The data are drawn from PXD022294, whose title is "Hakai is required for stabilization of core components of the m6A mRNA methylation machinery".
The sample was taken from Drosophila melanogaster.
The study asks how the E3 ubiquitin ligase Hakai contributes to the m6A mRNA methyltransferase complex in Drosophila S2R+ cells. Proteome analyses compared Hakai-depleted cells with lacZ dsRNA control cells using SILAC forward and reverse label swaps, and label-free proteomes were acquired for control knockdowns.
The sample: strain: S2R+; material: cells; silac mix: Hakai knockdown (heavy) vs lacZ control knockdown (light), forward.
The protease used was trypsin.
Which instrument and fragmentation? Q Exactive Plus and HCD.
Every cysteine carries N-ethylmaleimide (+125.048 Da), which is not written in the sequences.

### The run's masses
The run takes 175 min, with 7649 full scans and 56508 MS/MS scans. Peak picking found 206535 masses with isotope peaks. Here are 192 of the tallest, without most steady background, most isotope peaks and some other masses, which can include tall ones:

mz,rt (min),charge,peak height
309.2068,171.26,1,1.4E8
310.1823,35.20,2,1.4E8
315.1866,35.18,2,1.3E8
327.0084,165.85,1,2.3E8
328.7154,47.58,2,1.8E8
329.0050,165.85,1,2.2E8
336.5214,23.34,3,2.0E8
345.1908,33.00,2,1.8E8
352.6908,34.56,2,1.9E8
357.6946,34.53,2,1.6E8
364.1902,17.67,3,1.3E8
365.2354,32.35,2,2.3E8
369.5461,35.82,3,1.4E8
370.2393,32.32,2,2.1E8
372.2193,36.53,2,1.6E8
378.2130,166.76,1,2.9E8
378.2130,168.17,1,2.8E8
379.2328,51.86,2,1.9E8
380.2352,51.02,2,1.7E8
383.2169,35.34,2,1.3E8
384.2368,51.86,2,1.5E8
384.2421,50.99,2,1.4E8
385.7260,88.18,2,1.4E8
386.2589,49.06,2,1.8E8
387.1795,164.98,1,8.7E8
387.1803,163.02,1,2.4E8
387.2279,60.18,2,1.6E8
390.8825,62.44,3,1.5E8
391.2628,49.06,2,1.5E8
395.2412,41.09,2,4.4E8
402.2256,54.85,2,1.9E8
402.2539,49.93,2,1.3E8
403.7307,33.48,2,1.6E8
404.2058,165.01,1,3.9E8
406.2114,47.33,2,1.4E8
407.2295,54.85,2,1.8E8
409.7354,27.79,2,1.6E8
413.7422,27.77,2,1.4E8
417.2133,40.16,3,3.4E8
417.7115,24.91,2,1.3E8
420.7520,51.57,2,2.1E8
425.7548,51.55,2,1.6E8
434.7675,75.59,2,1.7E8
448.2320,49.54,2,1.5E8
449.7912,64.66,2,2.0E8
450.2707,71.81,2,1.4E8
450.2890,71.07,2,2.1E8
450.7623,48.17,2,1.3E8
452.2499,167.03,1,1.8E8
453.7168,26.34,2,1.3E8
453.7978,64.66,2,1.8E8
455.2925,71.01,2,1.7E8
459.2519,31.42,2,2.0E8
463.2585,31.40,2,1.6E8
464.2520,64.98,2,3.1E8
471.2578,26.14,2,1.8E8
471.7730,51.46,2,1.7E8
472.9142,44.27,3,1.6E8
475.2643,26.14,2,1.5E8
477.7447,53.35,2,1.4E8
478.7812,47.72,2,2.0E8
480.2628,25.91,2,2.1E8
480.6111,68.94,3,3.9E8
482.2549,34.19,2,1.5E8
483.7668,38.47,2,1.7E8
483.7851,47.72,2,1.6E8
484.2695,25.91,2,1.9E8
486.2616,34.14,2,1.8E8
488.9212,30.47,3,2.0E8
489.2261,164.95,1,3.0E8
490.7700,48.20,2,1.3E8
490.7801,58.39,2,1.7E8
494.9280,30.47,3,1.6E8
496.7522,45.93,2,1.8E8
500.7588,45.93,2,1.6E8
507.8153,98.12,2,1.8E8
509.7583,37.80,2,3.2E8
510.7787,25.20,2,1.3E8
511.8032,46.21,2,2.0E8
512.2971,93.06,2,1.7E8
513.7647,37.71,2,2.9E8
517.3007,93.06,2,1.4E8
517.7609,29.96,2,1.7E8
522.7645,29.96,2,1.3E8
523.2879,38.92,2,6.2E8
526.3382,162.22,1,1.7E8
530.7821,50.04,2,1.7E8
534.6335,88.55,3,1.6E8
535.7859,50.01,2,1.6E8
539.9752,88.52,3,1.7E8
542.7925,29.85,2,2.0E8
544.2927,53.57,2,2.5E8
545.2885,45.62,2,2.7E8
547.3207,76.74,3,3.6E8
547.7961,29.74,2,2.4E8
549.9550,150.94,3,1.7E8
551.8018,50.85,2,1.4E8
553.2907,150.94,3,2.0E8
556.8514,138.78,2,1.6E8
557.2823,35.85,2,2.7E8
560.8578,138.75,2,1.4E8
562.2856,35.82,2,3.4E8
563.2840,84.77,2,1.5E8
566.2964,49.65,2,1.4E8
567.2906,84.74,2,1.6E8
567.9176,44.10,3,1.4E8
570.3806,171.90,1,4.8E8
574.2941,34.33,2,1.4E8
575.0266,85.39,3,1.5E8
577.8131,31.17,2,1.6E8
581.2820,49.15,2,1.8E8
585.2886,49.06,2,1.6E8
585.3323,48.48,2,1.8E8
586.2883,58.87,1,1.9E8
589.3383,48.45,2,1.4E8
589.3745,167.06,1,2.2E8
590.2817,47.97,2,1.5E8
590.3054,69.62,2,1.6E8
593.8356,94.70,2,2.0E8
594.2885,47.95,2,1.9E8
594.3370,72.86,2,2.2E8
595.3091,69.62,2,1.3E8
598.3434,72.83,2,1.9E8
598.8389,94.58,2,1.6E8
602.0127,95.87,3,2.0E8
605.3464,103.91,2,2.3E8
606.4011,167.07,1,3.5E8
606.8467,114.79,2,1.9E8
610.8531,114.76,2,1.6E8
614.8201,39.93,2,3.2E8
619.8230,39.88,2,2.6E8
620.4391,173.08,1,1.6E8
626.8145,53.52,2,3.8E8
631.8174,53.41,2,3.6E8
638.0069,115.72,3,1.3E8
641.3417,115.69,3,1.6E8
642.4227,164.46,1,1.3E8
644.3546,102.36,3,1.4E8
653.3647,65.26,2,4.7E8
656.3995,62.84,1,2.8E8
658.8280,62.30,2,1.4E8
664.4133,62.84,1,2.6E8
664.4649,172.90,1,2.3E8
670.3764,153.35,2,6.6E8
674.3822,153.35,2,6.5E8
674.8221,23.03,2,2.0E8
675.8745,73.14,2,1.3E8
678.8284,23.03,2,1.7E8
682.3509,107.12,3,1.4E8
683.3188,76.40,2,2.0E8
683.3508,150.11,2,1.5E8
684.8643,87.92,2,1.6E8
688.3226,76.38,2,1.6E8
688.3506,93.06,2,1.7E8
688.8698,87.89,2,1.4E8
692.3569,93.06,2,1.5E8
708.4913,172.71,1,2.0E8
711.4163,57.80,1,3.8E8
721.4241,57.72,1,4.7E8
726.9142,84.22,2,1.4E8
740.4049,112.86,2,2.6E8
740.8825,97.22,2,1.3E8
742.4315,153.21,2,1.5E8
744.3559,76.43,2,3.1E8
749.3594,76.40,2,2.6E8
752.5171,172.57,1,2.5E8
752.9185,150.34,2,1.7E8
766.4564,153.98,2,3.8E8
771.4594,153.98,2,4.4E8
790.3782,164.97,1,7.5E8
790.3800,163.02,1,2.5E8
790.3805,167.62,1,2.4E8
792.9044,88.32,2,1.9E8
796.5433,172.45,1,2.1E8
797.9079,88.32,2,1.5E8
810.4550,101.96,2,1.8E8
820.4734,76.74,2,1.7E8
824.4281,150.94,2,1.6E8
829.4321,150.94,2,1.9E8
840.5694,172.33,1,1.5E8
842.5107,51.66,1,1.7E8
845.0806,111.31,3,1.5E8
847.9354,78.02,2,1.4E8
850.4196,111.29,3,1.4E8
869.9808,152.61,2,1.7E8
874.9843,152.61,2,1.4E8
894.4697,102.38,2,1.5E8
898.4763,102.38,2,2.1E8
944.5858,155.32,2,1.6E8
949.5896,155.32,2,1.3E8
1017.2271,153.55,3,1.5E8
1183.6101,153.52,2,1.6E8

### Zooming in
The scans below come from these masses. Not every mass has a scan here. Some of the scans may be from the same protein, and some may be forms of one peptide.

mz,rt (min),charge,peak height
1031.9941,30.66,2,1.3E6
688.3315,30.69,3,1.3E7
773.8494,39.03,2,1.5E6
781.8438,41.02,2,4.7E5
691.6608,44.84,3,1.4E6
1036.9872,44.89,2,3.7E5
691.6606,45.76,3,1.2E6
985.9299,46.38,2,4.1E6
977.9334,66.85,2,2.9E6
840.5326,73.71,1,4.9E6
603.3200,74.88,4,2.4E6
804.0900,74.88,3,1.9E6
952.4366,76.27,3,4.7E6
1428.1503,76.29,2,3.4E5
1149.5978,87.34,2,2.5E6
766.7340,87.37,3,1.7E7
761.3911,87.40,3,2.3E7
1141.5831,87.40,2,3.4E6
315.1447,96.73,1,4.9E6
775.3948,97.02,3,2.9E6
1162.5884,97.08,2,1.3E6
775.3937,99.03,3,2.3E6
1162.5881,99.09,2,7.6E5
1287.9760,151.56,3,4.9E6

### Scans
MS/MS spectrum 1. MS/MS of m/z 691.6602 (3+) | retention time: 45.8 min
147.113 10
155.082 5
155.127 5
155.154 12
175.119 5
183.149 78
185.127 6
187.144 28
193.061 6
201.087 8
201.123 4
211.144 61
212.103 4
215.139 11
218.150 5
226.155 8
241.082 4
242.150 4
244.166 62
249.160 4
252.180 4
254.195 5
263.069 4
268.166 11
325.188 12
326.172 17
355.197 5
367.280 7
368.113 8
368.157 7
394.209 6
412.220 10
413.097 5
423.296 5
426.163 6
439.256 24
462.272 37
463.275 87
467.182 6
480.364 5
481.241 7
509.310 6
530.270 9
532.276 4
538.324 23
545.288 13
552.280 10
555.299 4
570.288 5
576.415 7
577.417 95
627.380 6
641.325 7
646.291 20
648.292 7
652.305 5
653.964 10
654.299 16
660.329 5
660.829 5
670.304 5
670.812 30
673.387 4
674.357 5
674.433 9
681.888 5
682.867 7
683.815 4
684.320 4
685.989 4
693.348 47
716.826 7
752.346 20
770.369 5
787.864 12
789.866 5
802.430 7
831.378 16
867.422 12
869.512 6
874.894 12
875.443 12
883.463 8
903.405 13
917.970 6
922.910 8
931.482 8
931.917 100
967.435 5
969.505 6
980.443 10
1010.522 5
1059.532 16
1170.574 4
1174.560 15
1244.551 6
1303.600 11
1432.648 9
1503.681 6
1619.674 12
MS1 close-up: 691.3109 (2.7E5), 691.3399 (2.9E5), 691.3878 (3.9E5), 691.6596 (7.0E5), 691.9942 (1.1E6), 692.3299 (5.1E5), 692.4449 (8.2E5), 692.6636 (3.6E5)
Fragment assignments: 147.113: y1 +K | 244.166: y2 +P | 673.387: y6 | 802.430: y7 +E | 931.482: y8 +E | 1059.532: y10 +GA | 530.270: y10^2 | 1174.560: y11 +D | 1303.600: y12 +E | 652.305: y12^2 | 1432.648: y13 +E | 716.826: y13^2 | 1503.681: y14 +A | 752.346: y14^2 | 787.864: y15^2 +A | 831.378: y16^2 +S | 874.894: y17^2 +S | 903.405: y18^2 +G | 931.917: y19^2 +G | 967.435: y20^2 +A | 211.144: b2 +[+26.0157]-IA | 268.166: b3 +G | 325.188: b4 +G | 412.220: b5 +S | 570.288: b7 +SA | 641.325: b8 +A | 770.369: b9 +E | 226.155: y2-18 | 355.197: y3-18 | 922.910: y19-18^2 | 394.209: b5-18 | 481.241: b6-18 | 552.280: b7-18 | 183.149: a2 | 685.989: prec-17^3 | 201.087: internal-AE
Proposed peptide: [+26.0157]-IAGGSSAAEEDGAEEKTAEPK (tentative)
Source protein: Nuclear pore complex protein Nup50 (Nup50, Q7K0D8), if the peptide is right

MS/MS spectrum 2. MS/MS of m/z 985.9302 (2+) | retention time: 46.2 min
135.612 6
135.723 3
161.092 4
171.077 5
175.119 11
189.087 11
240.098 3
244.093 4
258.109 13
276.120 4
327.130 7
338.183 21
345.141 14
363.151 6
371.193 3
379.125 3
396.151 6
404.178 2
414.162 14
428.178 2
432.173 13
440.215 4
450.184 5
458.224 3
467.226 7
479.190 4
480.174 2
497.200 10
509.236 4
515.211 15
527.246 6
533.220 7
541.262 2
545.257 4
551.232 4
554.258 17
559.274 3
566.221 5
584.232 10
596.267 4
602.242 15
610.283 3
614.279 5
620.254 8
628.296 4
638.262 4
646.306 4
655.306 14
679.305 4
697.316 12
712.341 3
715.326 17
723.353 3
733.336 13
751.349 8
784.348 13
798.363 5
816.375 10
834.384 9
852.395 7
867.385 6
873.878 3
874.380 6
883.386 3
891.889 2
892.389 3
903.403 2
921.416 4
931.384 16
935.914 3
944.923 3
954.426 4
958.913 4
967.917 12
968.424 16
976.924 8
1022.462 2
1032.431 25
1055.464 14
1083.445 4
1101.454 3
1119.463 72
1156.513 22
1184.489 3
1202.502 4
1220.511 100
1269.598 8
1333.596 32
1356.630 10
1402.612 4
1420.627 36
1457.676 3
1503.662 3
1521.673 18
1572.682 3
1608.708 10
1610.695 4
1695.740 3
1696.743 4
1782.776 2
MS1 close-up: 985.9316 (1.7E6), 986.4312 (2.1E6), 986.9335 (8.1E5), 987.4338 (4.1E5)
Fragment assignments: 175.119: y1 +R | 338.183: y2 +Y | 467.226: y3 +E | 554.258: y4 +S | 655.306: y5 +T | 784.348: y6 +E | 931.384: y7 +M[+15.9949] | 1032.431: y8 +T | 1119.463: y9 +S | 1220.511: y10 +T | 1333.596: y11 +L | 1420.627: y12 +S | 1521.673: y13 +T | 1608.708: y14 +S | 1695.740: y15 +S | 1782.776: y16 +S | 891.889: y16^2 | 189.087: b2 +TS | 276.120: b3 +S | 363.151: b4 +S | 450.184: b5 +S | 551.232: b6 +T | 638.262: b7 +S | 751.349: b8 +L | 852.395: b9 +T | 867.385: y7-64 | 1055.464: y9-64 | 1101.454: y9-18 | 1156.513: y10-64 | 1202.502: y10-18 | 602.242: y10-17^2 | 1269.598: y11-64 | 1356.630: y12-64 | 1402.612: y12-18 | 1457.676: y13-64 | 1503.662: y13-18 | 171.077: b2-18 | 258.109: b3-18 | 345.141: b4-18 | 432.173: b5-18 | 533.220: b6-18 | 620.254: b7-18 | 733.336: b8-18 | 834.384: b9-18 | 921.416: b10-18 | 1022.462: b11-18 | 161.092: a2 | 723.353: a8 | 976.924: prec-18^2 | 892.389: y16^2 13C | 1696.743: y15 13C
Proposed peptide: TSSSSTSLTSTM[+15.9949]ETSEYR (firm)
Source protein: Nuclear pore complex protein Nup50 (Nup50, Q7K0D8)

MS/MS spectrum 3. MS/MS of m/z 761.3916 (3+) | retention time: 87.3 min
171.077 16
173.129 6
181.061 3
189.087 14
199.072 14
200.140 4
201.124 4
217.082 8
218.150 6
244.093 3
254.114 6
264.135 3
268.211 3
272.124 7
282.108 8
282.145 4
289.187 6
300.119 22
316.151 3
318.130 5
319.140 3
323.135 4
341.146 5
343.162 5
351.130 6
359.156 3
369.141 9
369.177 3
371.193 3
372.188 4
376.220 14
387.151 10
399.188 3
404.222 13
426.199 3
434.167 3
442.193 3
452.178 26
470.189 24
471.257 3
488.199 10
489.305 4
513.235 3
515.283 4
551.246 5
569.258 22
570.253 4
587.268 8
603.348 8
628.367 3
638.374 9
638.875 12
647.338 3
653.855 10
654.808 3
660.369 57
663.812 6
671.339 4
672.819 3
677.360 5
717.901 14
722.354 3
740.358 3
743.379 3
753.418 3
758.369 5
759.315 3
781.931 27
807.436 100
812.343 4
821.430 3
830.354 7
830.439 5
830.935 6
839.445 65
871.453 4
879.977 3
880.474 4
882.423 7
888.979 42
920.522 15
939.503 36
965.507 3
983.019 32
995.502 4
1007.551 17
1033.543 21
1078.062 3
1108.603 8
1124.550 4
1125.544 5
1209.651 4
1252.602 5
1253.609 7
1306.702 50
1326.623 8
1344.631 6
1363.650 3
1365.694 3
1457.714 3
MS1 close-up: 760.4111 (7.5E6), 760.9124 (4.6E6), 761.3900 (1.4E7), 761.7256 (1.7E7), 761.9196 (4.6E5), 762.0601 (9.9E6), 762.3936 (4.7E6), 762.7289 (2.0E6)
Fragment assignments: 218.150: y2 +AK | 289.187: y3 +A | 376.220: y4 +S | 489.305: y5 +I | 603.348: y6 +N | 660.369: y7 +G | 807.436: y8 +F | 404.222: y8^2 | 920.522: y9 +I | 1007.551: y10 +S | 1108.603: y11 +T | 1209.651: y12 +T | 1306.702: y13 +P | 653.855: y13^2 | 717.901: y14^2 +K | 753.418: y15^2 +A | 781.931: y16^2 +G | 839.445: y17^2 +D | 888.979: y18^2 +V | 939.503: y19^2 +T | 983.019: y20^2 +S | 1033.543: y21^2 +T | 217.082: b2 +ES | 318.130: b3 +T | 200.140: y2-18 | 201.124: y2-17 | 830.439: y17-18^2 | 830.935: y17-17^2 | 879.977: y18-18^2 | 880.474: y18-17^2 | 199.072: b2-18 | 300.119: b3-18 | 387.151: b4-18 | 488.199: b5-18 | 587.268: b6-18 | 759.315: b8-18 | 830.354: b9-18 | 1344.631: b14-18 | 672.819: b14-18^2 | 1457.714: b15-18 | 189.087: a2 | 244.093: internal-DGA | 272.124: internal-VDG | 316.151: internal-TVD | 319.140: internal-FGN | 343.162: internal-VDGA | 372.188: internal-DGAK | 647.338: internal-PTTSIF
Proposed peptide: ESTSTVDGAKPTTSIFGNISAAK (firm)
Source protein: Nuclear pore complex protein Nup50 (Nup50, Q7K0D8)

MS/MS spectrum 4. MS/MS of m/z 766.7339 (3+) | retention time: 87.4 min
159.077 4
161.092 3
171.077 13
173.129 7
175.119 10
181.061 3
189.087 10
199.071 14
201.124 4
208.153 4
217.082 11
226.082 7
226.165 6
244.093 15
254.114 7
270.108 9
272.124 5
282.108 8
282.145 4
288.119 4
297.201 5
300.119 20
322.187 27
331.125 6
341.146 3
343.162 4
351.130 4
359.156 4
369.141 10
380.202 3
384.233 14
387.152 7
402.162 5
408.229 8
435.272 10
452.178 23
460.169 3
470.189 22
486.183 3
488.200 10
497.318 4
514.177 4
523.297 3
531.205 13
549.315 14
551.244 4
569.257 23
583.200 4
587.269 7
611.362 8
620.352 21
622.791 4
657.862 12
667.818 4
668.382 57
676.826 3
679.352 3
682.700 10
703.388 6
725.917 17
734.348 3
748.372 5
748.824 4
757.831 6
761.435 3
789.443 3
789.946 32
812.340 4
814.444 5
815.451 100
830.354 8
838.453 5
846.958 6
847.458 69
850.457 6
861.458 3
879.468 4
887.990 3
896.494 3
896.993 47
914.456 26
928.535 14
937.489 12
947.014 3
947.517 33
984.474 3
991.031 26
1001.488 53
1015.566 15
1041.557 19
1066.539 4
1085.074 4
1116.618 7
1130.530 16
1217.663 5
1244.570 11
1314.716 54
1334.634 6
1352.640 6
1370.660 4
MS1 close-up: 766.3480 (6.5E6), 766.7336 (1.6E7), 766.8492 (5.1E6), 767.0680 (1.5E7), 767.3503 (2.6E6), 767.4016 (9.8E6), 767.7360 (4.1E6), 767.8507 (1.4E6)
Against scan 3, the neutral mass is about 16.03 Da heavier. Recurring here: that scan's b2. Moved by the same mass, divided by the ion's charge: scan 3's y14^2 to 725.917, y15^2 to 761.435, y16^2 to 789.946, y17^2 to 847.458, y18^2 to 896.993.
Fragment assignments: 226.165: y2 +AK[+8.0142] | 297.201: y3 +A | 384.233: y4 +S | 497.318: y5 +I | 611.362: y6 +N | 668.382: y7 +G | 815.451: y8 +F | 408.229: y8^2 | 928.535: y9 +I | 1015.566: y10 +S | 1116.618: y11 +T | 1217.663: y12 +T | 1314.716: y13 +P | 657.862: y13^2 | 725.917: y14^2 +K[+8.0142] | 761.435: y15^2 +A | 789.946: y16^2 +G | 847.458: y17^2 +D | 896.993: y18^2 +V | 947.517: y19^2 +T | 991.031: y20^2 +S | 1041.557: y21^2 +T | 1085.074: y22^2 +S | 217.082: b2 +ES | 984.474: b10 | 1370.660: b14 | 208.153: y2-18 | 838.453: y17-18^2 | 887.990: y18-18^2 | 199.071: b2-18 | 300.119: b3-18 | 387.152: b4-18 | 488.200: b5-18 | 587.269: b6-18 | 830.354: b9-18 | 1352.640: b14-18 | 676.826: b14-18^2 | 189.087: a2 | 159.077: internal-SA | 173.129: internal-TV-28 | 201.124: internal-TV | 244.093: internal-DGA | 272.124: internal-VDG | 343.162: internal-VDGA | 380.202: internal-DGAK[+8.0142]
Proposed peptide: ESTSTVDGAK[+8.0142]PTTSIFGNISAAK[+8.0142] (firm)
Source protein: Nuclear pore complex protein Nup50 (Nup50, Q7K0D8)

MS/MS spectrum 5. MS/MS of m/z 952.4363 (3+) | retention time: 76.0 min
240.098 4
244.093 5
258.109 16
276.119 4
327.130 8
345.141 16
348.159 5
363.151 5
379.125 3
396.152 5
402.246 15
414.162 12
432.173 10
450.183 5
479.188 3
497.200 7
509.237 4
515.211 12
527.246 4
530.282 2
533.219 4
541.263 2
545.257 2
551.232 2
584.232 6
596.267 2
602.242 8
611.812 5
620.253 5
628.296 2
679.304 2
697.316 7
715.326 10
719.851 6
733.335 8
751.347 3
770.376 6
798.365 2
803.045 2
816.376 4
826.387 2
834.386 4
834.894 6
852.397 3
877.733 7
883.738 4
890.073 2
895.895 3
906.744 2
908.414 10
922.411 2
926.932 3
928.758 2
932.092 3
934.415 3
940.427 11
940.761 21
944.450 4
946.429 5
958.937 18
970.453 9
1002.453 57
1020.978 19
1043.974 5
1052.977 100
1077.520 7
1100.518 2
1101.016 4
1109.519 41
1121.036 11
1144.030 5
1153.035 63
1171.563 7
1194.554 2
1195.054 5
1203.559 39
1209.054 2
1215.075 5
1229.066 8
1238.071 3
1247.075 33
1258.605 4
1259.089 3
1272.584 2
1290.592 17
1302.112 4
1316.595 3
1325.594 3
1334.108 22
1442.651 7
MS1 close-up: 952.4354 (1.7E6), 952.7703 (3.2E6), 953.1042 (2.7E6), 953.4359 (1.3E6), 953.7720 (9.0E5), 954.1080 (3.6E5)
Relative to scan 2, the neutral mass is about 884.44 Da heavier. Shared peaks include that scan's b3, b4, b5, b6, b8 and b9. Moved by the same mass, divided by the ion's charge: that scan's y16^2 to 1334.108 (y24^2 here).
Fragment assignments: 402.246: y3 +LNR | 530.282: y9^2 | 611.812: y10^2 +Y | 719.851: y12^2 +SE | 770.376: y13^2 +T | 834.894: y14^2 +E | 908.414: y15^2 +M[+15.9949] | 958.937: y16^2 +T | 1002.453: y17^2 +S | 1052.977: y18^2 +T | 1109.519: y19^2 +L | 1153.035: y20^2 +S | 1203.559: y21^2 +T | 1247.075: y22^2 +S | 1290.592: y23^2 +S | 1334.108: y24^2 +S | 276.119: b3 +TSS | 363.151: b4 +S | 450.183: b5 +S | 551.232: b6 +T | 751.347: b8 +SL | 852.397: b9 +T | 826.387: y14-17^2 | 926.932: y16-64^2 | 970.453: y17-64^2 | 1020.978: y18-64^2 | 1043.974: y18-18^2 | 1077.520: y19-64^2 | 1100.518: y19-18^2 | 1121.036: y20-64^2 | 1144.030: y20-18^2 | 1171.563: y21-64^2 | 1194.554: y21-18^2 | 1195.054: y21-17^2 | 1215.075: y22-64^2 | 1238.071: y22-18^2 | 1302.112: y24-64^2 | 1325.594: y24-17^2 | 258.109: b3-18 | 345.141: b4-18 | 432.173: b5-18 | 533.219: b6-18 | 620.253: b7-18 | 733.335: b8-18 | 834.386: b9-18 | 946.429: prec-18^3 | 1101.016: y19-18^2 13C
Proposed peptide: TSSSSTSLTSTM[+15.9949]ETSEYRESVADLNR (firm)
Source protein: Nuclear pore complex protein Nup50 (Nup50, Q7K0D8)

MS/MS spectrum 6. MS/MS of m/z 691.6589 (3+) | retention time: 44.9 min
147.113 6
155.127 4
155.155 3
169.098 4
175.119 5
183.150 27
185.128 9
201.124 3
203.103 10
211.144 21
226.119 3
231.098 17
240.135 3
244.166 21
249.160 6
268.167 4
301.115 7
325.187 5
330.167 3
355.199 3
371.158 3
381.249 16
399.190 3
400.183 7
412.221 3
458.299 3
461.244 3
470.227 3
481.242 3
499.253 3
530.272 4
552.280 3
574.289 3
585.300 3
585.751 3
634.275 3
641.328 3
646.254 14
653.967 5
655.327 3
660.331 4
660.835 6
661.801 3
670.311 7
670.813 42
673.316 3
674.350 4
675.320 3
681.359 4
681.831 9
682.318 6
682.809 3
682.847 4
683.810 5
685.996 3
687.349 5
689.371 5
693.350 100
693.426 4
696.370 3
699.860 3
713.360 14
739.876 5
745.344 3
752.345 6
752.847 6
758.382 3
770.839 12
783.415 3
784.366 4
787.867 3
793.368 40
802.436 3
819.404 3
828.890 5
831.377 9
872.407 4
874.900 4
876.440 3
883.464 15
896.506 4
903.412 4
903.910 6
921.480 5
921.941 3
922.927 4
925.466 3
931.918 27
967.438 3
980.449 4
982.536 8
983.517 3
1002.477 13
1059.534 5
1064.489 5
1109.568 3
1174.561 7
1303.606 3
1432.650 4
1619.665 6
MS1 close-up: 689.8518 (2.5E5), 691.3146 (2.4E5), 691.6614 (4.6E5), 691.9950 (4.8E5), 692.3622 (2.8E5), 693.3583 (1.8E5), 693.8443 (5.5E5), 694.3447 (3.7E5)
Fragment assignments: 147.113: y1 +K | 244.166: y2 +P | 802.436: y7 | 1059.534: y10 +GAE | 530.272: y10^2 | 1174.561: y11 +D | 1303.606: y12 +E | 1432.650: y13 +E | 752.345: y14^2 +A | 787.867: y15^2 +A | 831.377: y16^2 +S | 874.900: y17^2 +S | 903.412: y18^2 +G | 931.918: y19^2 +G | 967.438: y20^2 +A | 211.144: b2 +[+26.0157]-IA | 268.167: b3 +G | 325.187: b4 +G | 412.221: b5 +S | 499.253: b6 +S | 641.328: b8 +AA | 355.199: y3-18 | 481.242: b6-18 | 552.280: b7-18 | 183.150: a2 | 399.190: internal-TAEP | 752.847: y14^2 13C | 903.910: y18^2 13C
Proposed peptide: [+26.0157]-IAGGSSAAEEDGAEEKTAEPK (good)
Source protein: Nuclear pore complex protein Nup50 (Nup50, Q7K0D8)

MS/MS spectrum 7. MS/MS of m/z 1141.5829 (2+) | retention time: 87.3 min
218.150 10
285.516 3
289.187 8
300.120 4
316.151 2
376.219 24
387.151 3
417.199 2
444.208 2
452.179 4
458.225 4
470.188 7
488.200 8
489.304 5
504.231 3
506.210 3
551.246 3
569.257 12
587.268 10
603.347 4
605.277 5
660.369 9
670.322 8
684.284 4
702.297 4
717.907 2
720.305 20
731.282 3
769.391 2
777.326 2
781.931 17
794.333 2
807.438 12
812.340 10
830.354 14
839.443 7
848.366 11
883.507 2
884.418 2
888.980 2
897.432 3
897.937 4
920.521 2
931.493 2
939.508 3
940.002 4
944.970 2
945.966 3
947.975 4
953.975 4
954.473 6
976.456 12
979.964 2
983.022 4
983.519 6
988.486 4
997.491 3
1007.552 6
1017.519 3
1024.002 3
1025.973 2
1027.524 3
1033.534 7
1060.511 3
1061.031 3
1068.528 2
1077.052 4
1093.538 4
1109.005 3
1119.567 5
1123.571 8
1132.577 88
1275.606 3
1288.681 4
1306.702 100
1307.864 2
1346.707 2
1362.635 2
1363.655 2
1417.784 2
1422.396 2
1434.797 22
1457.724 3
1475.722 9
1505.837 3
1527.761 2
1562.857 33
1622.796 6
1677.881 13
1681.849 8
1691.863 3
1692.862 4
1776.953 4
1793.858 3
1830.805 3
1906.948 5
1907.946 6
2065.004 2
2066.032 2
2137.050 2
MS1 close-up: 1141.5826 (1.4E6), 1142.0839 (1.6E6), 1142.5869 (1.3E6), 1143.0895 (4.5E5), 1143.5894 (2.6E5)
Same neutral mass as scan 3, in a different charge state and at about the same time. Recurring here: that scan's y13, y14^2, y16^2, y17^2, y18^2, y19^2, y20^2 and y21^2.
Fragment assignments: 218.150: y2 +AK | 289.187: y3 +A | 376.219: y4 +S | 489.304: y5 +I | 603.347: y6 +N | 660.369: y7 +G | 807.438: y8 +F | 920.521: y9 +I | 1007.552: y10 +S | 1306.702: y13 +PTT | 1434.797: y14 +K | 717.907: y14^2 | 1505.837: y15 +A | 1562.857: y16 +G | 781.931: y16^2 | 1677.881: y17 +D | 839.443: y17^2 | 1776.953: y18 +V | 888.980: y18^2 | 939.508: y19^2 +T | 983.022: y20^2 +S | 1033.534: y21^2 +T | 1077.052: y22^2 +S | 506.210: b5 | 605.277: b6 +V | 720.305: b7 +D | 777.326: b8 +G | 848.366: b9 +A | 976.456: b10 +K | 1275.606: b13 +PTT | 1362.635: b14 +S | 1475.722: b15 +I | 1622.796: b16 +F | 1793.858: b18 +GN | 897.432: b18^2 | 1906.948: b19 +I | 953.975: b19^2 | 997.491: b20^2 +S | 2065.004: b21 +A | 1068.528: b22^2 +A | 1288.681: y13-18 | 300.120: b3-18 | 387.151: b4-18 | 488.200: b5-18 | 587.268: b6-18 | 702.297: b7-18 | 830.354: b9-18 | 1457.724: b15-18 | 944.970: b19-18^2 | 988.486: b20-18^2 | 1024.002: b21-18^2 | 1132.577: prec-18^2 | 316.151: internal-TVD | 897.937: b18^2 13C | 940.002: y19^2 13C | 954.473: b19^2 13C | 983.519: y20^2 13C | 1907.946: b19 13C
Proposed peptide: ESTSTVDGAKPTTSIFGNISAAK (firm)
Source protein: Nuclear pore complex protein Nup50 (Nup50, Q7K0D8)

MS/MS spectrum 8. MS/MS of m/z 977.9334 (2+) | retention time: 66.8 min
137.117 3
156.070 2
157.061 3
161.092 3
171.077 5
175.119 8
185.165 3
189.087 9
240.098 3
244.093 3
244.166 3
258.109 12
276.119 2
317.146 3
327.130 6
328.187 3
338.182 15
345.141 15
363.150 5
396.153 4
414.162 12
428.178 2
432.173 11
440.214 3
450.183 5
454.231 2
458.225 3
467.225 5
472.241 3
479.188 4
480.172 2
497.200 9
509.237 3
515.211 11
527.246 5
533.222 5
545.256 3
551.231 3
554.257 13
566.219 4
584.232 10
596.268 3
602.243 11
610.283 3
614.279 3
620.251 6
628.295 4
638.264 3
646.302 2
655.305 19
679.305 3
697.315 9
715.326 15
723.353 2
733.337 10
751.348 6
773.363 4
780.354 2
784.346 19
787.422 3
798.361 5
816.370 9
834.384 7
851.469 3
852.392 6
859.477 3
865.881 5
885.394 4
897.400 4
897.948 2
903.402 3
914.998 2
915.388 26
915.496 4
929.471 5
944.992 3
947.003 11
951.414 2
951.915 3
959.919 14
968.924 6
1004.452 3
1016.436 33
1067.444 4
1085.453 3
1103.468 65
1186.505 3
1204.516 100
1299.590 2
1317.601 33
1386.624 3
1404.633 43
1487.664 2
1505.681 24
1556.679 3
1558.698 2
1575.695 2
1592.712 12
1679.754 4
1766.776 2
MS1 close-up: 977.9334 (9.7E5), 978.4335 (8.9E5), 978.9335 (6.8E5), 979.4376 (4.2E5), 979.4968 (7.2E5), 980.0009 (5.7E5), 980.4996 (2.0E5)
Against scan 2, this peptide measures about 15.99 Da lighter. Recurring here: that scan's b8, b9, y1, y2, y3, y4, y5 and y6. Moved by the same mass: scan 2's y7 to 915.388, y8 to 1016.436, y9 to 1103.468, y10 to 1204.516, y11 to 1317.601.
Fragment assignments: 175.119: y1 +R | 338.182: y2 +Y | 467.225: y3 +E | 554.257: y4 +S | 655.305: y5 +T | 784.346: y6 +E | 915.388: y7 +M | 1016.436: y8 +T | 1103.468: y9 +S | 1204.516: y10 +T | 1317.601: y11 +L | 1404.633: y12 +S | 1505.681: y13 +T | 1592.712: y14 +S | 1679.754: y15 +S | 1766.776: y16 +S | 189.087: b2 +TS | 276.119: b3 +S | 363.150: b4 +S | 450.183: b5 +S | 551.231: b6 +T | 638.264: b7 +S | 751.348: b8 +L | 852.392: b9 +T | 1085.453: y9-18 | 1186.505: y10-18 | 1299.590: y11-18 | 1386.624: y12-18 | 1487.664: y13-18 | 1575.695: y14-17 | 171.077: b2-18 | 258.109: b3-18 | 345.141: b4-18 | 432.173: b5-18 | 533.222: b6-18 | 620.251: b7-18 | 733.337: b8-18 | 834.384: b9-18 | 161.092: a2 | 723.353: a8 | 968.924: prec-18^2
Proposed peptide: TSSSSTSLTSTMETSEYR (firm)
Source protein: Nuclear pore complex protein Nup50 (Nup50, Q7K0D8)

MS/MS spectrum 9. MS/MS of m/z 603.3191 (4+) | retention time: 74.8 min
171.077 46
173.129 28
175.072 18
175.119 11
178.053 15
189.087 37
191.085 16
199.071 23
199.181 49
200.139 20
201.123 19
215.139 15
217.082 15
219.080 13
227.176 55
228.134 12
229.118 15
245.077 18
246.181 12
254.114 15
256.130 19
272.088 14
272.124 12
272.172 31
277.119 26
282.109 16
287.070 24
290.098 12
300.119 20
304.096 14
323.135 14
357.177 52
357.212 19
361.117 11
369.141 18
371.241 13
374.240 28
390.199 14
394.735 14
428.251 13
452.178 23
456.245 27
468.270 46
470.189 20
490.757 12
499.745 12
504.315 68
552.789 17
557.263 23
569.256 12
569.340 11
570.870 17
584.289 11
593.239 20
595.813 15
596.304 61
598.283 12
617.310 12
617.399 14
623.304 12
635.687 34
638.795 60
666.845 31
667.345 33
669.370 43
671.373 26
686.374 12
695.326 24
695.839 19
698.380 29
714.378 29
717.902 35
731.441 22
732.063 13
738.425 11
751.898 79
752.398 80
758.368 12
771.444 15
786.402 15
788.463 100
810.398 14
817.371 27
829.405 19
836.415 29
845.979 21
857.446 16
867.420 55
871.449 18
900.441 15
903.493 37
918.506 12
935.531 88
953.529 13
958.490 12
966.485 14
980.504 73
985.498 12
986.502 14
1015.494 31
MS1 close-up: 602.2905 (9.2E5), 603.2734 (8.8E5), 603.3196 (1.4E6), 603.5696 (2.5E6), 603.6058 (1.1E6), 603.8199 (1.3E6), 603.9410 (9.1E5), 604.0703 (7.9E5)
Relative to scan 3, this peptide measures about 128.09 Da heavier. The peaks in common include that scan's b2. Shifted by that mass: scan 3's y4 to 504.315 (y5 here), y5 to 617.399 (y6 here), y6 to 731.441 (y7 here), y7 to 788.463 (y8 here), y8 to 935.531 (y9 here).
Fragment assignments: 504.315: y5 | 617.399: y6 +I | 731.441: y7 +N | 788.463: y8 +G | 394.735: y8^2 | 935.531: y9 +F | 468.270: y9^2 | 669.370: y13^2 | 717.902: y14^2 +P | 845.979: y17^2 +GAK | 903.493: y18^2 +D | 635.687: y19^3 +V | 698.380: y21^3 +ST | 732.063: y22^3 +T | 217.082: b2 +ES | 918.506: y9-17 | 199.071: b2-18 | 300.119: b3-18 | 189.087: a2 | 272.124: internal-VDG | 428.251: internal-KPTT
Proposed peptide: ESTSTVDGAKPTTSIFGNISAAKK (firm)
Source protein: Nuclear pore complex protein Nup50 (Nup50, Q7K0D8)

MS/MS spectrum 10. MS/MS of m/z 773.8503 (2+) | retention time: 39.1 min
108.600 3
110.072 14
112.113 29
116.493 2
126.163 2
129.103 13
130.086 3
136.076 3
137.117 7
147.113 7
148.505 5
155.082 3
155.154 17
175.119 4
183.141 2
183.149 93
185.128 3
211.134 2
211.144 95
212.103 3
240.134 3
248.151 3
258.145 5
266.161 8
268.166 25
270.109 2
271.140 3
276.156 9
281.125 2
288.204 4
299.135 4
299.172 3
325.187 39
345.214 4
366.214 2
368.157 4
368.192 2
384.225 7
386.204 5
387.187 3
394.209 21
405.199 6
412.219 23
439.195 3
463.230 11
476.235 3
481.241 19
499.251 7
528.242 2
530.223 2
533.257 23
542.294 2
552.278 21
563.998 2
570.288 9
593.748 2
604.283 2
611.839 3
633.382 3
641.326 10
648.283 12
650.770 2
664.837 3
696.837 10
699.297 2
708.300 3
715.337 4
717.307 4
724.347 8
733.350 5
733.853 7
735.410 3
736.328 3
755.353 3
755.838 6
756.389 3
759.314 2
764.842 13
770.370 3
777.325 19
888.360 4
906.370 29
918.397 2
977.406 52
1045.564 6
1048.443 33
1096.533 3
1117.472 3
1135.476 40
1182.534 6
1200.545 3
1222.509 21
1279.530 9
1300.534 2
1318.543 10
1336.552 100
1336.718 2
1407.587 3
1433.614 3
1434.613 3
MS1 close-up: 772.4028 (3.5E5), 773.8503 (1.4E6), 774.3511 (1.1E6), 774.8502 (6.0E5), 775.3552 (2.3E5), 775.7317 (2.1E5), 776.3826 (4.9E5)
Compared with scan 6, the neutral mass is about 526.27 Da lighter. Shared peaks include that scan's b2, b3, b4, b5, b6, b8 and y1. Moved by the same mass: that scan's y10 to 533.257 (y5 here), y11 to 648.283 (y6 here), y12 to 777.325 (y7 here), y13 to 906.370 (y8 here).
Fragment assignments: 147.113: y1 +K | 276.156: y2 +E | 405.199: y3 +E | 476.235: y4 +A | 533.257: y5 +G | 648.283: y6 +D | 777.325: y7 +E | 906.370: y8 +E | 977.406: y9 +A | 1048.443: y10 +A | 1135.476: y11 +S | 1222.509: y12 +S | 1279.530: y13 +G | 1336.552: y14 +G | 1407.587: y15 +A | 211.144: b2 +[+26.0157]-IA | 268.166: b3 +G | 325.187: b4 +G | 412.219: b5 +S | 499.251: b6 +S | 570.288: b7 +A | 641.326: b8 +A | 770.370: b9 +E | 129.103: y1-18 | 130.086: y1-17 | 258.145: y2-18 | 387.187: y3-18 | 759.314: y7-18 | 888.360: y8-18 | 1117.472: y11-18 | 1318.543: y14-18 | 394.209: b5-18 | 481.241: b6-18 | 552.278: b7-18 | 112.113: a1 | 183.149: a2 | 384.225: a5 | 542.294: a7 | 764.842: prec-18^2
Proposed peptide: [+26.0157]-IAGGSSAAEEDGAEEK (good)
Source protein: Nuclear pore complex protein Nup50 (Nup50, Q7K0D8)

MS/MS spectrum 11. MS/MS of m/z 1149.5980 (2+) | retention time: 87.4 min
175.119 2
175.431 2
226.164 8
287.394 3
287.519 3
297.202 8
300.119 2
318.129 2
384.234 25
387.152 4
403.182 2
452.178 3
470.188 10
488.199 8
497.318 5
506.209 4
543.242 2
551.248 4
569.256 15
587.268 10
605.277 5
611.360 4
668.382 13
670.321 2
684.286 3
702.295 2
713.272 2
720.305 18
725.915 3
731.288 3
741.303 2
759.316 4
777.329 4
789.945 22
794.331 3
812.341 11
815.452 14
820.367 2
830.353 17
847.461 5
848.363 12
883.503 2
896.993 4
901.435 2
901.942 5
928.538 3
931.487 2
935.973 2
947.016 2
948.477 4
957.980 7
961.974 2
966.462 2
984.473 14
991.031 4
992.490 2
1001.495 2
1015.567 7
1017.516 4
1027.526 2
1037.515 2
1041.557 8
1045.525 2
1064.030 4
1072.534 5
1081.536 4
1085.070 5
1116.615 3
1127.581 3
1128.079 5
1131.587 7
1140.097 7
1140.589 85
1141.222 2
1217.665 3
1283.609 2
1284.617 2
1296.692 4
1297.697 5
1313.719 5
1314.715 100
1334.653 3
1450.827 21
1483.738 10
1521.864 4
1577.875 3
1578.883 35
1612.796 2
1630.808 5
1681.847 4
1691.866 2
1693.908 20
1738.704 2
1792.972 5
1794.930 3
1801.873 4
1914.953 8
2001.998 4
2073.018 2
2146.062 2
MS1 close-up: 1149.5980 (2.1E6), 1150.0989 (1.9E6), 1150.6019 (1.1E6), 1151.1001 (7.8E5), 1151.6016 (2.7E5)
The same neutral mass as scan 4, in a different charge state and at about the same time. The peaks in common include that scan's y13, y14^2, y16^2, y17^2, y18^2, y20^2, y21^2 and y22^2.
Fragment assignments: 226.164: y2 +AK[+8.0142] | 297.202: y3 +A | 384.234: y4 +S | 497.318: y5 +I | 611.360: y6 +N | 668.382: y7 +G | 815.452: y8 +F | 928.538: y9 +I | 1015.567: y10 +S | 1116.615: y11 +T | 1217.665: y12 +T | 1314.715: y13 +P | 1450.827: y14 +K[+8.0142] | 725.915: y14^2 | 1521.864: y15 +A | 1578.883: y16 +G | 789.945: y16^2 | 1693.908: y17 +D | 847.461: y17^2 | 1792.972: y18 +V | 896.993: y18^2 | 991.031: y20^2 +ST | 1041.557: y21^2 +T | 1085.070: y22^2 +S | 318.129: b3 +EST | 506.209: b5 +ST | 605.277: b6 +V | 720.305: b7 +D | 777.329: b8 +G | 848.363: b9 +A | 984.473: b10 +K[+8.0142] | 1081.536: b11 +P | 1483.738: b15 | 1630.808: b16 +F | 1801.873: b18 +GN | 901.435: b18^2 | 1914.953: b19 +I | 957.980: b19^2 | 2001.998: b20 +S | 1001.495: b20^2 | 2073.018: b21 +A | 1072.534: b22^2 +A | 1297.697: y13-17 | 300.119: b3-18 | 387.152: b4-18 | 488.199: b5-18 | 587.268: b6-18 | 702.295: b7-18 | 759.316: b8-18 | 830.353: b9-18 | 966.462: b10-18 | 1612.796: b16-18 | 992.490: b20-18^2 | 1064.030: b22-17^2 | 820.367: a9 | 1140.589: prec-18^2 | 403.182: internal-STVD
Proposed peptide: ESTSTVDGAK[+8.0142]PTTSIFGNISAAK[+8.0142] (firm)
Source protein: Nuclear pore complex protein Nup50 (Nup50, Q7K0D8)

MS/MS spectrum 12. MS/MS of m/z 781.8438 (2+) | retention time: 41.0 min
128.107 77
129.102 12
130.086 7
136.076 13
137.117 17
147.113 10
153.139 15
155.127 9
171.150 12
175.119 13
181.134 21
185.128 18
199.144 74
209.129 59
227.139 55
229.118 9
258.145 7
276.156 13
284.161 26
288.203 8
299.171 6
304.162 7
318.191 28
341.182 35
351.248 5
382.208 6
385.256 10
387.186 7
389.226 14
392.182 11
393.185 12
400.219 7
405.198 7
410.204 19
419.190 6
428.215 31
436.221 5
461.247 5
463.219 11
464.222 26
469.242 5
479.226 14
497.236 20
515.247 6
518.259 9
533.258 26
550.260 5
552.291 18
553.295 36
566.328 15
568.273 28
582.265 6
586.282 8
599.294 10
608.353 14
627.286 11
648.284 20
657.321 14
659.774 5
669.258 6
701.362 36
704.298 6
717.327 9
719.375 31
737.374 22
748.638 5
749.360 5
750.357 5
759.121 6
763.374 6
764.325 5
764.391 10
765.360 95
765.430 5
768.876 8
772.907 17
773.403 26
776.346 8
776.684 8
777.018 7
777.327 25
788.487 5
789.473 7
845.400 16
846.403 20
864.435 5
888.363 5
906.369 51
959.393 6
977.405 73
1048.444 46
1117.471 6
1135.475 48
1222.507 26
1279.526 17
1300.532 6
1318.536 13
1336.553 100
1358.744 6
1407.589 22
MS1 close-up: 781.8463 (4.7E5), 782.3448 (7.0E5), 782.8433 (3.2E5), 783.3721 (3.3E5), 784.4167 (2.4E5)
Against scan 10, this peptide measures about 15.99 Da heavier. The peaks in common include scan 10's y8, y9, y10, y11, y12, y13, y14 and y15. Shifted by that mass: that scan's b3 to 284.161, b4 to 341.182, b5 to 428.215, b6 to 515.247, b7 to 586.282.
Fragment assignments: 147.113: y1 +K | 276.156: y2 +E | 405.198: y3 +E | 533.258: y5 +GA | 648.284: y6 +D | 777.327: y7 +E | 906.369: y8 +E | 977.405: y9 +A | 1048.444: y10 +A | 1135.475: y11 +S | 1222.507: y12 +S | 1279.526: y13 +G | 1336.553: y14 +G | 1407.589: y15 +A | 704.298: y15^2 | 227.139: b2 +[+42.0106]-IA | 284.161: b3 +G | 341.182: b4 +G | 428.215: b5 +S | 515.247: b6 +S | 586.282: b7 +A | 657.321: b8 +A | 129.102: y1-18 | 130.086: y1-17 | 258.145: y2-18 | 387.186: y3-18 | 888.363: y8-18 | 959.393: y9-18 | 1117.471: y11-18 | 1318.536: y14-18 | 659.774: y14-18^2 | 209.129: b2-18 | 410.204: b5-18 | 497.236: b6-18 | 568.273: b7-18 | 128.107: a1 | 199.144: a2 | 400.219: a5
Proposed peptide: [+42.0106]-IAGGSSAAEEDGAEEK (fair)
Source protein: Nuclear pore complex protein Nup50 (Nup50, Q7K0D8), if the peptide is right

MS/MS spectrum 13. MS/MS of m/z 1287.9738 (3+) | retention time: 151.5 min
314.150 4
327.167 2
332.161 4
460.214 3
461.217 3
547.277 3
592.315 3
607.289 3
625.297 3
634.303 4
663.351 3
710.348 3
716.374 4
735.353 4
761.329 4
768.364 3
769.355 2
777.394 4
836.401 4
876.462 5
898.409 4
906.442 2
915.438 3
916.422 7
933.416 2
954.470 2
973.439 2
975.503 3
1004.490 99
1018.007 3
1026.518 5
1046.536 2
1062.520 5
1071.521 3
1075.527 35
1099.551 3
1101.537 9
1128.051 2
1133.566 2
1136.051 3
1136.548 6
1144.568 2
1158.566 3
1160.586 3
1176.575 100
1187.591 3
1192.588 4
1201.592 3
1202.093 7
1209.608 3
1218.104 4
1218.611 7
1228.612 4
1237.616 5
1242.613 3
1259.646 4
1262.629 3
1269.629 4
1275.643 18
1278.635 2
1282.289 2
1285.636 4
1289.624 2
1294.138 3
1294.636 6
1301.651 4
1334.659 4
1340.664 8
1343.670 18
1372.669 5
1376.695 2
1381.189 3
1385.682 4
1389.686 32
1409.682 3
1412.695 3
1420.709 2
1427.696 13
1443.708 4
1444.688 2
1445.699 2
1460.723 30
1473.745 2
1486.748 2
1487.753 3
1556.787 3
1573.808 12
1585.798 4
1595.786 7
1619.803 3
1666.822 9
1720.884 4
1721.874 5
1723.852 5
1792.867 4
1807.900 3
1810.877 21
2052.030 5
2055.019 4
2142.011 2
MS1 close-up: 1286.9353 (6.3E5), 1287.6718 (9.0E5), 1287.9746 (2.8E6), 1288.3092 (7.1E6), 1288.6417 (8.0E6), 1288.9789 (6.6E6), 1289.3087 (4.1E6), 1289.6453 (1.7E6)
Fragment assignments: 547.277: y5 | 634.303: y6 +S | 735.353: y7 +T | 836.401: y8 +T | 1004.490: y10 +PA | 1075.527: y11 +A | 1176.575: y12 +T | 1275.643: y13 +V | 1389.686: y14 +N | 1460.723: y15 +A | 1573.808: y16 +L | 1720.884: y17 +F | 1807.900: y18 +S | 2052.030: y20 +PF | 1026.518: y20^2 | 1218.104: y25^2 | 1381.189: y29^2 | 1473.745: y31^2 +GK | 625.297: b6 | 769.355: b8 +SG | 916.422: b9 +F | 973.439: b10 +G | 1101.537: b11 +K | 1269.629: b13 +PA | 1340.664: b14 +A | 1427.696: b15 +S | 1595.786: b17 +PA | 1666.822: b18 +A | 1723.852: b19 +G | 1810.877: b20 +S | 954.470: b21^2 +P | 1071.521: b23^2 +FS | 1201.592: b25^2 +FL | 1294.138: b27^2 +AN | 1343.670: b28^2 +V | 1158.566: y12-18 | 1372.669: y14-17 | 1443.708: y15-17 | 1556.787: y16-17 | 1018.007: y20-17^2 | 1160.586: y24-18^2 | 607.289: b6-18 | 898.409: b9-18 | 1409.682: b15-18 | 1792.867: b20-18 | 1062.520: b23-18^2 | 1136.051: b24-18^2 | 1136.548: b24-17^2 | 1192.588: b25-18^2 | 1334.659: b28-18^2 | 1385.682: b29-17^2 | 1420.709: b30-18^2 | 1282.289: prec-17^3 | 314.150: internal-SPF-18 | 327.167: internal-PAAS | 332.161: internal-SPF | 592.315: internal-PFSFL | 663.351: internal-PFSFLA | 1202.093: b25^2 13C | 1218.611: y25^2 13C | 1294.636: b27^2 13C | 1721.874: y17 13C
Proposed peptide: SVFSGFSGFGKPAASPAAGSPFSFLANVTAPATTSSSEPK (firm)
Source protein: Nuclear pore complex protein Nup50 (Nup50, Q7K0D8)

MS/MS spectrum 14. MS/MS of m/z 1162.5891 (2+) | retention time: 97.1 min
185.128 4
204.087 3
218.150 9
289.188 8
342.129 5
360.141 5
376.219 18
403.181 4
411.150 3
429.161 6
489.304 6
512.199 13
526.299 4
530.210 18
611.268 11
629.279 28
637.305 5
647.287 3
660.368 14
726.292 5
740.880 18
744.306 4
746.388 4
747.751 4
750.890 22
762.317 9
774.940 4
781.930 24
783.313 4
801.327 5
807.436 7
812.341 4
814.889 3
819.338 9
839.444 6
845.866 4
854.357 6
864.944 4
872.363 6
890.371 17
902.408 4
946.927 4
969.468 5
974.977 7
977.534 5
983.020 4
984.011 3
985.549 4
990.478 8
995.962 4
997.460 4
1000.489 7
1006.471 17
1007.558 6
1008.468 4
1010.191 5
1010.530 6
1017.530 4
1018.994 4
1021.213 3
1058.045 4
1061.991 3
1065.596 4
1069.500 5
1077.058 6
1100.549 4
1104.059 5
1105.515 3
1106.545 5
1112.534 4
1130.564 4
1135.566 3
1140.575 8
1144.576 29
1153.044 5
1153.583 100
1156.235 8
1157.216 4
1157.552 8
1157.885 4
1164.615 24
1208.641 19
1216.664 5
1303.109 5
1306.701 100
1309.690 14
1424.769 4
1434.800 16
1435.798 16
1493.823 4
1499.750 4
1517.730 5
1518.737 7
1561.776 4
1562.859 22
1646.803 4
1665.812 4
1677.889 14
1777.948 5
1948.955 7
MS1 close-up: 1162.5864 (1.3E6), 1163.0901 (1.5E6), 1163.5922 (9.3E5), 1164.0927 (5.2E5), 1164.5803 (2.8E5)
Against scan 3, this peptide measures about 42.01 Da heavier. The peaks in common include that scan's y5, y7, y8, y10, y13, y16^2, y17^2 and y20^2. Moved by the same mass: that scan's b3 to 360.141.
Fragment assignments: 218.150: y2 +AK | 289.188: y3 +A | 376.219: y4 +S | 489.304: y5 +I | 660.368: y7 +GN | 807.436: y8 +F | 1007.558: y10 +SI | 1306.701: y13 +PTT | 1434.800: y14 +K | 1562.859: y16 +GA | 781.930: y16^2 | 1677.889: y17 +D | 839.444: y17^2 | 983.020: y20^2 +STV | 1077.058: y22^2 +ST | 360.141: b3 +[+42.0106]-EST | 647.287: b6 +STV | 762.317: b7 +D | 819.338: b8 +G | 890.371: b9 +A | 1517.730: b15 | 1948.955: b19 | 974.977: b19^2 | 342.129: b3-18 | 429.161: b4-18 | 530.210: b5-18 | 629.279: b6-18 | 744.306: b7-18 | 801.327: b8-18 | 872.363: b9-18 | 1646.803: b16-18 | 1153.583: prec-18^2 | 403.181: internal-STVD | 1435.798: y14 13C | 1518.737: b15 13C
Proposed peptide: [+42.0106]-ESTSTVDGAKPTTSIFGNISAAK (good)
Source protein: Nuclear pore complex protein Nup50 (Nup50, Q7K0D8)

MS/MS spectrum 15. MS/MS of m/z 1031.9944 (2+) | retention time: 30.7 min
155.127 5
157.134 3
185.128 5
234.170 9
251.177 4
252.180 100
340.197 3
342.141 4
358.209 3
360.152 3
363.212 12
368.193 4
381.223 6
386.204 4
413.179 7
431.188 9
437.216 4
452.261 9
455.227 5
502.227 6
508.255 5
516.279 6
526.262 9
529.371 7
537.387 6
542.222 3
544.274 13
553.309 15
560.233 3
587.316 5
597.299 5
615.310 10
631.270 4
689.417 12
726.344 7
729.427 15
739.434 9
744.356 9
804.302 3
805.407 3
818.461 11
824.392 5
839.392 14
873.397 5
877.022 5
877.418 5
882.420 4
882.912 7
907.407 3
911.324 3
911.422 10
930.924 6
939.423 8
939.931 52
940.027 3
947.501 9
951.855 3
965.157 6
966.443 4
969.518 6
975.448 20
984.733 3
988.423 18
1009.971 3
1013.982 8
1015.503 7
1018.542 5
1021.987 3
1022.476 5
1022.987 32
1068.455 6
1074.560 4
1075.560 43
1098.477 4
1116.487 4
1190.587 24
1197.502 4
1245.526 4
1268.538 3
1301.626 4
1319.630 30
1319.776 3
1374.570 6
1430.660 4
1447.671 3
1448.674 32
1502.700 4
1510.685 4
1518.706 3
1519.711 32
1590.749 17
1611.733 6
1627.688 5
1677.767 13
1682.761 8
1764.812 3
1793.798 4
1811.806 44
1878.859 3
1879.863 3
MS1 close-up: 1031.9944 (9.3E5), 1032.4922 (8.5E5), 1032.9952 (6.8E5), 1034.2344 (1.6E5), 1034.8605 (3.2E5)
Fragment assignments: 155.127: y1 +K[+8.0142] | 252.180: y2 +P | 381.223: y3 +E | 452.261: y4 +A | 553.309: y5 +T | 689.417: y6 +K[+8.0142] | 818.461: y7 +E | 947.501: y8 +E | 1018.542: y9 +A | 1075.560: y10 +G | 1190.587: y11 +D | 1319.630: y12 +E | 1448.674: y13 +E | 1519.711: y14 +A | 1590.749: y15 +A | 1677.767: y16 +S | 839.392: y16^2 | 1764.812: y17 +S | 882.912: y17^2 | 911.422: y18^2 +G | 1878.859: y19 +G | 939.931: y19^2 | 975.448: y20^2 +A | 185.128: b2 +IA | 386.204: b5 +GGS | 544.274: b7 +SA | 615.310: b8 +A | 744.356: b9 +E | 873.397: b10 +E | 988.423: b11 +D | 1116.487: b13 +GA | 1245.526: b14 +E | 1374.570: b15 +E | 1510.685: b16 +K[+8.0142] | 1611.733: b17 +T | 1682.761: b18 +A | 1811.806: b19 +E | 234.170: y2-18 | 363.212: y3-18 | 1301.626: y12-18 | 1430.660: y13-18 | 930.924: y19-18^2 | 966.443: y20-18^2 | 368.193: b5-18 | 455.227: b6-18 | 526.262: b7-18 | 597.299: b8-18 | 726.344: b9-18 | 1098.477: b13-18 | 1793.798: b19-18 | 157.134: a2 | 358.209: a5 | 516.279: a7 | 587.316: a8 | 1022.987: prec-18^2 | 1879.863: y19 13C
Proposed peptide: IAGGSSAAEEDGAEEK[+8.0142]TAEPK[+8.0142] (firm)
Source protein: Nuclear pore complex protein Nup50 (Nup50, Q7K0D8)

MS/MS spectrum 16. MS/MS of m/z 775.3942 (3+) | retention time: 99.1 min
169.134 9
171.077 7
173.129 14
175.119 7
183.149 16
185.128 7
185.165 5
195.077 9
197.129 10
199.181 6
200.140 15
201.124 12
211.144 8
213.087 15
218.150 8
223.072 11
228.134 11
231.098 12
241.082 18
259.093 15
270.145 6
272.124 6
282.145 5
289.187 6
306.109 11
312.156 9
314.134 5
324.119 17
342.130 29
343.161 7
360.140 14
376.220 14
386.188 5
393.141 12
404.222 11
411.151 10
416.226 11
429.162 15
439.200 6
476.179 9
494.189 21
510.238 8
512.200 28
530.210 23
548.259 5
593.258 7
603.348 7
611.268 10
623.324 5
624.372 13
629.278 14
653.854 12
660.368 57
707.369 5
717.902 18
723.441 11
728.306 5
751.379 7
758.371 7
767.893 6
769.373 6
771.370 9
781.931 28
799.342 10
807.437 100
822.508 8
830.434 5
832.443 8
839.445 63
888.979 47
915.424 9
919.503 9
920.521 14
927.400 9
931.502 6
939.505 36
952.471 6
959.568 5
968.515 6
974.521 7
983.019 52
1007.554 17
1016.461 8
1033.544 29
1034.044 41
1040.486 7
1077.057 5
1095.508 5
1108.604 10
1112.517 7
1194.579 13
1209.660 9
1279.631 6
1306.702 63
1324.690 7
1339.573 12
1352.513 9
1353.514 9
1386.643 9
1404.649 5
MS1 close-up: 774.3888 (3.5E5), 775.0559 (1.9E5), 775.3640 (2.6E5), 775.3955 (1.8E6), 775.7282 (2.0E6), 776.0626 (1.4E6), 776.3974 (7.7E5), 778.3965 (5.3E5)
The same neutral mass as scan 14, at another charge, but 2 min later. Shared peaks include scan 14's y7, y8, y10, y13, y16^2, y17^2, y20^2 and y22^2.
Fragment assignments: 218.150: y2 +AK | 289.187: y3 +A | 376.220: y4 +S | 603.348: y6 +NI | 660.368: y7 +G | 807.437: y8 +F | 404.222: y8^2 | 920.521: y9 +I | 1007.554: y10 +S | 1108.604: y11 +T | 1209.660: y12 +T | 1306.702: y13 +P | 653.854: y13^2 | 717.902: y14^2 +K | 781.931: y16^2 +GA | 839.445: y17^2 +D | 888.979: y18^2 +V | 939.505: y19^2 +T | 983.019: y20^2 +S | 1033.544: y21^2 +T | 1077.057: y22^2 +S | 259.093: b2 +[+42.0106]-ES | 360.140: b3 +T | 1404.649: b14 | 200.140: y2-18 | 201.124: y2-17 | 830.434: y17-18^2 | 241.082: b2-18 | 342.130: b3-18 | 429.162: b4-18 | 530.210: b5-18 | 629.278: b6-18 | 1386.643: b14-18 | 231.098: a2 | 228.134: internal-NI | 272.124: internal-VDG | 343.161: internal-VDGA | 1034.044: y21^2 13C
Proposed peptide: [+42.0106]-ESTSTVDGAKPTTSIFGNISAAK (good)
Source protein: Nuclear pore complex protein Nup50 (Nup50, Q7K0D8)

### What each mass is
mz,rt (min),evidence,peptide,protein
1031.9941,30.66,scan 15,IAGGSSAAEEDGAEEK[+8.0142]TAEPK[+8.0142],Nup50
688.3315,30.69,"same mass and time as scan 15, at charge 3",IAGGSSAAEEDGAEEK[+8.0142]TAEPK[+8.0142],Nup50
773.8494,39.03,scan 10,[+26.0157]-IAGGSSAAEEDGAEEK,Nup50
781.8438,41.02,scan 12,[+42.0106]-IAGGSSAAEEDGAEEK (uncertain),"Nup50, if the peptide is right"
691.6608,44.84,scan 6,[+26.0157]-IAGGSSAAEEDGAEEKTAEPK,Nup50
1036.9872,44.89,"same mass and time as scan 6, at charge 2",[+26.0157]-IAGGSSAAEEDGAEEKTAEPK,Nup50
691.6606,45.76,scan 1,[+26.0157]-IAGGSSAAEEDGAEEKTAEPK (only a guess),"Nup50, if the peptide is right"
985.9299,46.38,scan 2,TSSSSTSLTSTM[+15.9949]ETSEYR,Nup50
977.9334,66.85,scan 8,TSSSSTSLTSTMETSEYR,Nup50
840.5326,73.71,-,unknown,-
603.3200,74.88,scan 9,ESTSTVDGAKPTTSIFGNISAAKK,Nup50
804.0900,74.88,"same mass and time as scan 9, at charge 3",ESTSTVDGAKPTTSIFGNISAAKK,Nup50
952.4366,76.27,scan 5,TSSSSTSLTSTM[+15.9949]ETSEYRESVADLNR,Nup50
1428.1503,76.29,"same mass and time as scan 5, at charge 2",TSSSSTSLTSTM[+15.9949]ETSEYRESVADLNR,Nup50
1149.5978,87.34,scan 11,ESTSTVDGAK[+8.0142]PTTSIFGNISAAK[+8.0142],Nup50
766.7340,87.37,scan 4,ESTSTVDGAK[+8.0142]PTTSIFGNISAAK[+8.0142],Nup50
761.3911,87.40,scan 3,ESTSTVDGAKPTTSIFGNISAAK,Nup50
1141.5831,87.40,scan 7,ESTSTVDGAKPTTSIFGNISAAK,Nup50
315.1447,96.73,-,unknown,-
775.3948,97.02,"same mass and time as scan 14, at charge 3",[+42.0106]-ESTSTVDGAKPTTSIFGNISAAK,Nup50
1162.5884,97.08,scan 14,[+42.0106]-ESTSTVDGAKPTTSIFGNISAAK,Nup50
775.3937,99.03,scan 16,[+42.0106]-ESTSTVDGAKPTTSIFGNISAAK,Nup50
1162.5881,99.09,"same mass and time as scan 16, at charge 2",[+42.0106]-ESTSTVDGAKPTTSIFGNISAAK,Nup50
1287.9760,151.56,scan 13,SVFSGFSGFGKPAASPAAGSPFSFLANVTAPATTSSSEPK,Nup50

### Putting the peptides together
- Scans 2, 3, 4, 5, 6, 7, 8, 9, 10, 11, 13, 14, 15 and 16: 7 peptides of Nuclear pore complex protein Nup50 (Nup50, Q7K0D8). These scans cover residues 48-108, 149-172 and 179-204 of its 564 residues. Scans 1 and 12 may belong here too.